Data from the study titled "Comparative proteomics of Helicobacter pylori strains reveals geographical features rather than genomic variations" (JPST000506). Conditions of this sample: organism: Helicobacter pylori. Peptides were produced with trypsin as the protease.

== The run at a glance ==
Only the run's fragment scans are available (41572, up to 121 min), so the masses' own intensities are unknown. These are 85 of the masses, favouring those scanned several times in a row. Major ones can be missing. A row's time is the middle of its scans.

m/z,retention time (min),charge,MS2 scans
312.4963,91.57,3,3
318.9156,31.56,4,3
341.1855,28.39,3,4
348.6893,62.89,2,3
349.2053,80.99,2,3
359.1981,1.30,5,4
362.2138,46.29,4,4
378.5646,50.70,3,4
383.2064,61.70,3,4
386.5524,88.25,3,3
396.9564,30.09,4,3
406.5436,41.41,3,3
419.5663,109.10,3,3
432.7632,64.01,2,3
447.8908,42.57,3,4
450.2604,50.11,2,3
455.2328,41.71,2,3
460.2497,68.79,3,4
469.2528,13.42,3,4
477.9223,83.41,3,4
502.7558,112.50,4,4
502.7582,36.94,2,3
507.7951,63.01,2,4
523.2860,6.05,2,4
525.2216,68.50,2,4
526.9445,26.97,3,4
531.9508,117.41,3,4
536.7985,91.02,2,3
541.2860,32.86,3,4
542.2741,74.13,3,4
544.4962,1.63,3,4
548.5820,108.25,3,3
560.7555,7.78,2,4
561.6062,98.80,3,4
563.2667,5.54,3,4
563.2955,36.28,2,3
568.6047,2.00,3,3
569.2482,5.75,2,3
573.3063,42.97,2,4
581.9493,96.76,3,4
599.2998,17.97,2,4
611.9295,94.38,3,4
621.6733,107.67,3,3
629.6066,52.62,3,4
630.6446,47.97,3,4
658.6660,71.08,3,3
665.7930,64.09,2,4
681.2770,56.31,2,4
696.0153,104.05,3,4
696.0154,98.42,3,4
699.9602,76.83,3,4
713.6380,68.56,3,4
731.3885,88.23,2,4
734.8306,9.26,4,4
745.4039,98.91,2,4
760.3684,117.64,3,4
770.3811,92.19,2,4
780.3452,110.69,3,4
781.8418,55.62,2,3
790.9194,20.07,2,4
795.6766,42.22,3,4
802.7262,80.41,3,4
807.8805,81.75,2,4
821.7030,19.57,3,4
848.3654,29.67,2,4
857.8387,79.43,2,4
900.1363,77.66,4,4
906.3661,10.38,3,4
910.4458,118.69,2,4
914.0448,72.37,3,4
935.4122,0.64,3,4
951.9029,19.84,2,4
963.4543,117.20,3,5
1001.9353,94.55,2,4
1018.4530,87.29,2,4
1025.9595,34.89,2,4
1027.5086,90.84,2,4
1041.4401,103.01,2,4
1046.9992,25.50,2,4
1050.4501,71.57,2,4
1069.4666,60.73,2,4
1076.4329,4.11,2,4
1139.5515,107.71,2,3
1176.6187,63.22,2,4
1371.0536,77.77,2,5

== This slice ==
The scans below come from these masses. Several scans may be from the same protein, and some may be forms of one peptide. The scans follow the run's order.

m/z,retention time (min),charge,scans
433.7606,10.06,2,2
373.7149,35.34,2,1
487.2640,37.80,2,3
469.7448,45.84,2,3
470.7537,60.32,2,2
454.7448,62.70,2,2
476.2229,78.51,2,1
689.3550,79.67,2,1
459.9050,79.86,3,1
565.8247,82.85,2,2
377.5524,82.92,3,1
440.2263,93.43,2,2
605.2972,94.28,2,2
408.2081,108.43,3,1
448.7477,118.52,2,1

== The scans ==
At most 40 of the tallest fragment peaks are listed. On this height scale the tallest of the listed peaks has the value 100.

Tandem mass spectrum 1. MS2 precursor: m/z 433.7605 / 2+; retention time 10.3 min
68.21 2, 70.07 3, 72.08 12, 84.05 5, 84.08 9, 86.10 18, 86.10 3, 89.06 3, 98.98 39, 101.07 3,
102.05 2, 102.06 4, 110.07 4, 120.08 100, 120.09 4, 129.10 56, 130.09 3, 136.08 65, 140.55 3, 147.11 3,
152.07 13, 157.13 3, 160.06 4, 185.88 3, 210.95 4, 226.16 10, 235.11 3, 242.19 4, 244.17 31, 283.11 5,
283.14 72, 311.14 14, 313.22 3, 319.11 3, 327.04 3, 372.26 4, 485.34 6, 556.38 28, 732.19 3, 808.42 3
Best match: FYALKPK - secure
Fragment matches:
mz,ion
70.07,immonium P
84.08,immonium K-NH3
86.10,immonium L/I
120.08,immonium F
129.10,y1-H2O
130.09,y1-NH3
136.08,immonium Y
147.11,y1
226.16,y2-H2O
235.11,internal YA
242.19,internal LK
244.17,y2
283.14,a2
311.14,b2
313.22,internal ALK
372.26,y3
485.34,y4
556.38,y5

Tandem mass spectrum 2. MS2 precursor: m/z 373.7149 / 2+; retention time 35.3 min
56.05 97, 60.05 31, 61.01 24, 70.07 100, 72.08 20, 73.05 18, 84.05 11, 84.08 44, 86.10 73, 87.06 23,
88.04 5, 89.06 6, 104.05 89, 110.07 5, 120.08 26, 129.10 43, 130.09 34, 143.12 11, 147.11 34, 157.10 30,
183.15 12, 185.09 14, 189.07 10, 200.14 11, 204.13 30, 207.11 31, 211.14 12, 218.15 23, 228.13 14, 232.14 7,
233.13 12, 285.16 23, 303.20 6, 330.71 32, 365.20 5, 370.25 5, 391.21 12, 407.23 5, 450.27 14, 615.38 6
Best match: MGLNIAK - probable
Fragment matches:
mz,ion
84.08,immonium K-NH3
86.10,immonium L/I
87.06,immonium N
104.05,immonium M
129.10,y1-H2O
130.09,y1-NH3
147.11,y1
189.07,b2
200.14,y2-H2O
218.15,y2
285.16,internal GLN
365.20,p-NH3++
615.38,y6

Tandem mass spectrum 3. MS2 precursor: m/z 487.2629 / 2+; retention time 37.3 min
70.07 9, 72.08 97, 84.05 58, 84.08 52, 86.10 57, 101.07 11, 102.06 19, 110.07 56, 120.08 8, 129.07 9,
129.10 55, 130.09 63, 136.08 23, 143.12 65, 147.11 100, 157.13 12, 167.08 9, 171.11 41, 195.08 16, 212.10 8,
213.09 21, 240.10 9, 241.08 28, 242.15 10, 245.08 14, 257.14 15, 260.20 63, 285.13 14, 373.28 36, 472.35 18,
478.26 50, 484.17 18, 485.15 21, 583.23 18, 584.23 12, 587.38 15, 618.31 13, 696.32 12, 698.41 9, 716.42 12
Best match: QEEDVLLK - secure
Fragment matches:
mz,ion
72.08,immonium V
84.05,immonium E-H2O
84.08,immonium K-NH3
86.10,immonium L/I
101.07,a1
102.06,immonium E
129.10,y1-H2O
130.09,y1-NH3
147.11,y1
240.10,b2-H2O
241.08,b2-NH3
245.08,internal ED
260.20,y2
373.28,y3
472.35,y4
478.26,p-H2O++
484.17,b4-H2O
485.15,b4-NH3
583.23,b5-H2O
584.23,b5-NH3
587.38,y5
696.32,b6-H2O
698.41,y6-H2O
716.42,y6

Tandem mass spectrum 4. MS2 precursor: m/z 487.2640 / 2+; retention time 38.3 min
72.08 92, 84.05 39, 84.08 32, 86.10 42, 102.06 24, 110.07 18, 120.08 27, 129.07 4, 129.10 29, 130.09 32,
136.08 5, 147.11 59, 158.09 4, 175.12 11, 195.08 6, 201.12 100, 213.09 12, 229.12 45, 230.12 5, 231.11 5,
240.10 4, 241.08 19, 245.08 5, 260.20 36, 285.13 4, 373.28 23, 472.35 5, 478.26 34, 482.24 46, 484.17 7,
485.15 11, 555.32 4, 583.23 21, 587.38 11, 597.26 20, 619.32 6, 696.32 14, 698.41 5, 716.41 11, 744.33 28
Same precursor as scan 3. Recurring here: that scan's y1, y2, y3, y4 and y5.
Best match: QEEDVLLK - secure
Fragment matches:
mz,ion
72.08,immonium V
84.05,immonium E-H2O
84.08,immonium K-NH3
86.10,immonium L/I
102.06,immonium E
129.10,y1-H2O
130.09,y1-NH3
147.11,y1
230.12,a2
240.10,b2-H2O
241.08,b2-NH3
245.08,internal ED
260.20,y2
373.28,y3
472.35,y4
478.26,p-H2O++
484.17,b4-H2O
485.15,b4-NH3
583.23,b5-H2O
587.38,y5
696.32,b6-H2O
698.41,y6-H2O

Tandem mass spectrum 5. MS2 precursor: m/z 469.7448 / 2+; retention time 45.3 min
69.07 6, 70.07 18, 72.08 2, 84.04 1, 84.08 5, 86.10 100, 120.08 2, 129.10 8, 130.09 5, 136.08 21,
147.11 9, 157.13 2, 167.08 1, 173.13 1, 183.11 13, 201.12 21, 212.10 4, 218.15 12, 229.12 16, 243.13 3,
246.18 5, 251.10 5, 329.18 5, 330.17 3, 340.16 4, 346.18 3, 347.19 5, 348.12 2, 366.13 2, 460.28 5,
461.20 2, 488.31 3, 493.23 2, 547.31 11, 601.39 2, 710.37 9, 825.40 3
Best match: IDYSLEAK - secure
Fragment matches:
mz,ion
84.04,immonium E-H2O
84.08,immonium K-NH3
86.10,immonium L/I
129.10,y1-H2O
130.09,y1-NH3
136.08,immonium Y
147.11,y1
201.12,a2
218.15,y2
229.12,b2
243.13,internal LE
251.10,internal YS
329.18,y3-H2O
330.17,y3-NH3
347.19,y3
348.12,internal DYS-H2O
366.13,internal DYS
460.28,y4
461.20,b4-H2O
493.23,internal YSLE
547.31,y5
710.37,y6
825.40,y7

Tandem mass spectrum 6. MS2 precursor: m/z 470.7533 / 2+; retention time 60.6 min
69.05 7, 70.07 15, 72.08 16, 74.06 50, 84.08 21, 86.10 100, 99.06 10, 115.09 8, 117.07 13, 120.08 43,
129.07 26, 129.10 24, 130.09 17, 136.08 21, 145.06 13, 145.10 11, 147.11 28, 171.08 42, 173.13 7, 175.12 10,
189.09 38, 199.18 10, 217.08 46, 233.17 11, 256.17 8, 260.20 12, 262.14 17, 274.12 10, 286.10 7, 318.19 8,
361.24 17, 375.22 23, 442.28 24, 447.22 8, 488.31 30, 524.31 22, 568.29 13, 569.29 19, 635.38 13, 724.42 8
Best match: TDSLYTLK - secure
Fragment matches:
mz,ion
74.06,a1
84.08,immonium K-NH3
86.10,immonium L/I
129.10,y1-H2O
130.09,y1-NH3
136.08,immonium Y
147.11,y1
189.09,a2
217.08,b2
260.20,y2
286.10,b3-H2O
361.24,y3
524.31,y4
724.42,y6

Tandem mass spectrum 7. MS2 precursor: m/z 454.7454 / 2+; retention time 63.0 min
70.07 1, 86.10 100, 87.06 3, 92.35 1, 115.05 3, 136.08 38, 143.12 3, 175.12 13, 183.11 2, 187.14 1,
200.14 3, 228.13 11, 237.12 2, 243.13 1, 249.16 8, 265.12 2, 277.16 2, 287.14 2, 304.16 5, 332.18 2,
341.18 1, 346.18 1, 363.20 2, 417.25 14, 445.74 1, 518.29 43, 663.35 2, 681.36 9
Best match: GGLYTLER - secure
Fragment matches:
mz,ion
86.10,immonium L/I
87.06,a2
115.05,b2
136.08,immonium Y
175.12,y1
200.14,a3
228.13,b3
237.12,internal YT-CO
243.13,internal LE
249.16,internal LY-CO
265.12,internal YT
277.16,internal LY
287.14,y2-NH3
304.16,y2
332.18,y5-H2O++
341.18,y5++
417.25,y3
445.74,p-H2O++
518.29,y4
663.35,y5-H2O
681.36,y5

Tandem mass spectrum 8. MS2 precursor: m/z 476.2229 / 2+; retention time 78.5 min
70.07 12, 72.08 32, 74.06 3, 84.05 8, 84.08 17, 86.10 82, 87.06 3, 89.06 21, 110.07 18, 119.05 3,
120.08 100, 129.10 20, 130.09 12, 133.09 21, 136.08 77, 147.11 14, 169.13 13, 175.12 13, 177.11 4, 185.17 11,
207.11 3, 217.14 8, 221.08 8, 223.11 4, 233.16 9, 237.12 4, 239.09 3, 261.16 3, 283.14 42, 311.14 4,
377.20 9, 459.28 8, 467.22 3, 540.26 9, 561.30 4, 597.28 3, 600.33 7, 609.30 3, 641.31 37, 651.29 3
Best match: FYTYAMR - probable
Fragment matches:
mz,ion
74.06,immonium T
120.08,immonium F
136.08,immonium Y
175.12,y1
283.14,a2
311.14,b2
377.20,y3
467.22,p-H2O++
540.26,y4
641.31,y5

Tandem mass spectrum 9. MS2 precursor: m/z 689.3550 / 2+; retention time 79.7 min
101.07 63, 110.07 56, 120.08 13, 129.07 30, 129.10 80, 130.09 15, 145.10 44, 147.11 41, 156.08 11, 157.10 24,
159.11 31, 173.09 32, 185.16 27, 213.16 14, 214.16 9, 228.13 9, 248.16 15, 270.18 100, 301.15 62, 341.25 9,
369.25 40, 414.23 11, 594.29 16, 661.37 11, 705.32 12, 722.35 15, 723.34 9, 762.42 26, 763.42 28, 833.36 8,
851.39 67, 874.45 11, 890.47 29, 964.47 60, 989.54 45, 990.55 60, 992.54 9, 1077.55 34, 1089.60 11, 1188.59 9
Best match: TAQILEQNEGFK - secure
Fragment matches:
mz,ion
101.07,immonium Q
120.08,immonium F
129.10,y1-H2O
130.09,y1-NH3
145.10,a2
147.11,y1
173.09,b2
301.15,b3
414.23,b4
594.29,y5
705.32,y6-NH3
722.35,y6
851.39,y7
964.47,y8
1077.55,y9
1188.59,y10-NH3

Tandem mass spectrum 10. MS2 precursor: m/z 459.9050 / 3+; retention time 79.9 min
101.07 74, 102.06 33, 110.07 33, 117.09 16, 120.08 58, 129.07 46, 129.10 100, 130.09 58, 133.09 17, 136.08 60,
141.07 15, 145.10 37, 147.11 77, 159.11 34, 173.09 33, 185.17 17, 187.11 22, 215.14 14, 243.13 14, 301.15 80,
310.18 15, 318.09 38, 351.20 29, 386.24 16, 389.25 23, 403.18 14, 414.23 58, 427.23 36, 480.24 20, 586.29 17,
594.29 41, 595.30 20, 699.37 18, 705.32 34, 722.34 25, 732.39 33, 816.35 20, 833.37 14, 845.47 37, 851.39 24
Same neutral mass as scan 9, in a different charge state and at about the same time. The peaks in common include scan 9's b2, b3, b4, y1, y5, y6 and y7.
Best match: TAQILEQNEGFK - secure
Fragment matches:
mz,ion
101.07,immonium Q
102.06,immonium E
120.08,immonium F
129.10,y1-H2O
130.09,y1-NH3
145.10,a2
147.11,y1
173.09,b2
215.14,internal LE-CO
243.13,internal LE
301.15,b3
351.20,y3
386.24,a4
414.23,b4
480.24,y4
594.29,y5
705.32,y6-NH3
722.34,y6
833.37,y7-H2O
851.39,y7

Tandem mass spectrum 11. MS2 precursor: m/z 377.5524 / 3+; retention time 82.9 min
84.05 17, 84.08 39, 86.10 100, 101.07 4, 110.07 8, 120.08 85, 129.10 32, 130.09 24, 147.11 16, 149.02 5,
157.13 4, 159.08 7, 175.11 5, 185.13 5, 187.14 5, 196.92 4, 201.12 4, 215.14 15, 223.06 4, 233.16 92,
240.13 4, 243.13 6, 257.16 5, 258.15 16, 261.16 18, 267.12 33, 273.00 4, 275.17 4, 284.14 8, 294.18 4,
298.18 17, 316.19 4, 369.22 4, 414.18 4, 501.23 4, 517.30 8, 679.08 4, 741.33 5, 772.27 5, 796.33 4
Best match: TTLLALNEQK - probable
Fragment matches:
mz,ion
84.05,immonium E-H2O
84.08,immonium K-NH3
86.10,immonium L/I
101.07,immonium Q
129.10,y1-H2O
130.09,y1-NH3
147.11,y1
175.11,a2
257.16,y2-H2O
258.15,y2-NH3
275.17,y2
298.18,b3-H2O
316.19,b3
501.23,y4-NH3

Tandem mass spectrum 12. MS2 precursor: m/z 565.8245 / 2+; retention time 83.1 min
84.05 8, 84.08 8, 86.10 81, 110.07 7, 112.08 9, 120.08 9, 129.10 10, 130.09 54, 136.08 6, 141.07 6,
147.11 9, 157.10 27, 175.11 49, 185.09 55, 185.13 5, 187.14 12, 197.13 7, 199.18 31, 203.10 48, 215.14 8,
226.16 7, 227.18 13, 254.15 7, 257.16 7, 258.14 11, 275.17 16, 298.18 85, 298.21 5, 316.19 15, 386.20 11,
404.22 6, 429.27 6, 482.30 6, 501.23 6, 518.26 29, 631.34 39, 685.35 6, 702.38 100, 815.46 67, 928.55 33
Same neutral mass as scan 11, in a different charge state and at about the same time. Shared peaks include scan 11's b3, y1 and y2.
Best match: TTLLALNEQK - secure
Fragment matches:
mz,ion
84.05,immonium E-H2O
84.08,immonium K-NH3
86.10,immonium L/I
129.10,y1-H2O
130.09,y1-NH3
147.11,y1
175.11,a2
185.09,b2-H2O
185.13,internal LA
187.14,internal TL-CO
197.13,internal TL-H2O
199.18,internal LL-CO
203.10,b2
215.14,internal TL
227.18,internal LL
257.16,y2-H2O
258.14,y2-NH3
275.17,y2
298.18,b3-H2O
298.21,internal LLA
316.19,b3
386.20,y3-H2O
404.22,y3
429.27,b4
482.30,b5-H2O
501.23,y4-NH3
518.26,y4
631.34,y5
685.35,y6-NH3
702.38,y6
815.46,y7
928.55,y8

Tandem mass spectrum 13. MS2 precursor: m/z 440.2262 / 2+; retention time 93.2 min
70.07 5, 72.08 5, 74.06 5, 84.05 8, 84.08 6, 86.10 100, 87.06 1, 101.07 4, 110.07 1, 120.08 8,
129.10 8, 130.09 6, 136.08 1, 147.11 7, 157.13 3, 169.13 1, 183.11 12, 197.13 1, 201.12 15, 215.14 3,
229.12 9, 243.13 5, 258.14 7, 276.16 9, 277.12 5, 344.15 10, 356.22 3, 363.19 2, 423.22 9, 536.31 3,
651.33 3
Best match: LDDLFEK - probable
Fragment matches:
mz,ion
84.05,immonium E-H2O
84.08,immonium K-NH3
86.10,immonium L/I
120.08,immonium F
129.10,y1-H2O
130.09,y1-NH3
147.11,y1
201.12,a2
229.12,b2
258.14,y2-H2O
276.16,y2
277.12,internal FE
344.15,b3
423.22,y3
536.31,y4
651.33,y5

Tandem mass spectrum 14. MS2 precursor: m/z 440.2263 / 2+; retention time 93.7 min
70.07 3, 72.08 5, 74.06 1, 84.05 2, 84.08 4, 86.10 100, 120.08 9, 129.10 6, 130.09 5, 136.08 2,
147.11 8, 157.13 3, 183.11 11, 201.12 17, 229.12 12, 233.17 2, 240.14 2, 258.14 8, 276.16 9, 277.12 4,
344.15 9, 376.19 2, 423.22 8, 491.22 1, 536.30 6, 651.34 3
Same precursor as scan 13. The peaks in common include scan 13's b2, b3, y1, y2, y3, y4 and y5.
Best match: LDDLFEK - probable
Fragment matches:
mz,ion
84.05,immonium E-H2O
84.08,immonium K-NH3
86.10,immonium L/I
120.08,immonium F
129.10,y1-H2O
130.09,y1-NH3
147.11,y1
201.12,a2
229.12,b2
258.14,y2-H2O
276.16,y2
277.12,internal FE
344.15,b3
376.19,internal DLF
423.22,y3
491.22,internal DDLF
536.30,y4
651.34,y5

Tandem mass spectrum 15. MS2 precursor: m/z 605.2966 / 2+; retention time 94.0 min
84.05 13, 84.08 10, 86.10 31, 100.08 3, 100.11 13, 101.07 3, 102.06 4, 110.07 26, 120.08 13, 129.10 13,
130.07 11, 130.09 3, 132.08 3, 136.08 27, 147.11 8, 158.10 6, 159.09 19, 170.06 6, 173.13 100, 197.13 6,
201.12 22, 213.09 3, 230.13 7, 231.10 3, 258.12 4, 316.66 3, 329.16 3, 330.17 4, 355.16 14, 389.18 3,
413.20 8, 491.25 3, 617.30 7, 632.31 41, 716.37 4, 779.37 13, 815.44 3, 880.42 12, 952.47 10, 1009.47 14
Best match: SIETFPEQMK - secure
Fragment matches:
mz,ion
84.05,immonium E-H2O
84.08,immonium K-NH3
86.10,immonium L/I
101.07,immonium Q
102.06,immonium E
120.08,immonium F
129.10,y1-H2O
130.09,y1-NH3
147.11,y1
173.13,a2
201.12,b2
213.09,internal ET-H2O
231.10,internal ET
316.66,y5++
330.17,b3
355.16,internal PEQ
389.18,y3-NH3
413.20,b4-H2O
491.25,internal IETF
632.31,y5
779.37,y6
880.42,y7
1009.47,y8

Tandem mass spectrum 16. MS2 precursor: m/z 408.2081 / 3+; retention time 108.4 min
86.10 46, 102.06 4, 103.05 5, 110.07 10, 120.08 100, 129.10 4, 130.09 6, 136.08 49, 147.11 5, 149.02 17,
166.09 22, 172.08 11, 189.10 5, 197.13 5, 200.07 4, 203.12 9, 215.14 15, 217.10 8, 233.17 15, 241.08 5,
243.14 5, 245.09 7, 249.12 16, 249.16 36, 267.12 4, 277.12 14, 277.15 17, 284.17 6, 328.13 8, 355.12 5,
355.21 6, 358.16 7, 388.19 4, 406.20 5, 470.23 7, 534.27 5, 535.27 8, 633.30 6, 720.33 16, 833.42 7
Best match: LFEISYDAHK - secure
Fragment matches:
mz,ion
86.10,immonium L/I
102.06,immonium E
110.07,immonium H
120.08,immonium F
129.10,y1-H2O
130.09,y1-NH3
136.08,immonium Y
147.11,y1
215.14,internal EI-CO
233.17,a2
243.14,internal EI
249.12,internal FE-CO
277.12,internal FE
284.17,y2
355.21,y3
470.23,y4
633.30,y5
720.33,y6
833.42,y7

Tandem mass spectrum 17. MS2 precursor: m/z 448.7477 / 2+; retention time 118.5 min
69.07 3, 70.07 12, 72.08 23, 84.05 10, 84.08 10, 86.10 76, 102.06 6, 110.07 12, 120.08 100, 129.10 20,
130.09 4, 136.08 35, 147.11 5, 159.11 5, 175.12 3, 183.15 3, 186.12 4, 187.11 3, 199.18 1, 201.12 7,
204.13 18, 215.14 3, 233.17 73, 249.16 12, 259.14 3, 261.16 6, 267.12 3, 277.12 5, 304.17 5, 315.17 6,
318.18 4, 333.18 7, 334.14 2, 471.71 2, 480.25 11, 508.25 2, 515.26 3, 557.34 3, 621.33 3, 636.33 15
Best match: FIGVFEGK - secure
Fragment matches:
mz,ion
72.08,immonium V
84.05,immonium E-H2O
84.08,immonium K-NH3
86.10,immonium L/I
102.06,immonium E
120.08,immonium F
129.10,y1-H2O
130.09,y1-NH3
147.11,y1
186.12,y2-H2O
187.11,y2-NH3
204.13,y2
233.17,a2
261.16,b2
277.12,internal FE
304.17,internal GVF
315.17,y3-H2O
318.18,b3
333.18,y3
334.14,internal FEG
480.25,y4
636.33,y6

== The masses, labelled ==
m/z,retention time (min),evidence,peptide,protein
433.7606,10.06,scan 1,FYALKPK,thrC
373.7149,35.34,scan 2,MGLNIAK,a variant or close relative of thrC
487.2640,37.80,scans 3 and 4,QEEDVLLK,pgdA
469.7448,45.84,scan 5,IDYSLEAK,pgdA
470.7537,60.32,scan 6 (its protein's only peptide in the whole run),TDSLYTLK,"Alpha-(1,3)-fucosyltransferase (A0A1A9H8Y7) (rests on one peptide)"
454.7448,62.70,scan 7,GGLYTLER,thrC
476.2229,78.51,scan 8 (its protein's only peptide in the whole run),FYTYAMR,hemH (rests on one peptide)
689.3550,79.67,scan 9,TAQILEQNEGFK,a variant or close relative of lpxB
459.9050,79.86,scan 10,TAQILEQNEGFK,a variant or close relative of lpxB
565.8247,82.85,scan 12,TTLLALNEQK,a variant or close relative of thrC
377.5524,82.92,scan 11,TTLLALNEQK,a variant or close relative of thrC
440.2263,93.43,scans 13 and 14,LDDLFEK,a variant or close relative of thrC
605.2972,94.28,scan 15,SIETFPEQMK,a variant or close relative of pgdA
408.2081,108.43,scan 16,LFEISYDAHK,lpxB
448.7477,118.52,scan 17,FIGVFEGK,lpxB

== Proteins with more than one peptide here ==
- Scans 1, 2, 7, 11, 12, 13 and 14: 5 peptides of Threonine synthase (thrC, O24924) or of its close relatives.
- Scans 3, 4, 5 and 15: 3 peptides of Peptidoglycan deacetylase (pgdA, O25080) or of its close relatives.
- Scans 9, 10, 16 and 17: 3 peptides of Lipid-A-disaccharide synthase (lpxB, O25537) or of its close relatives.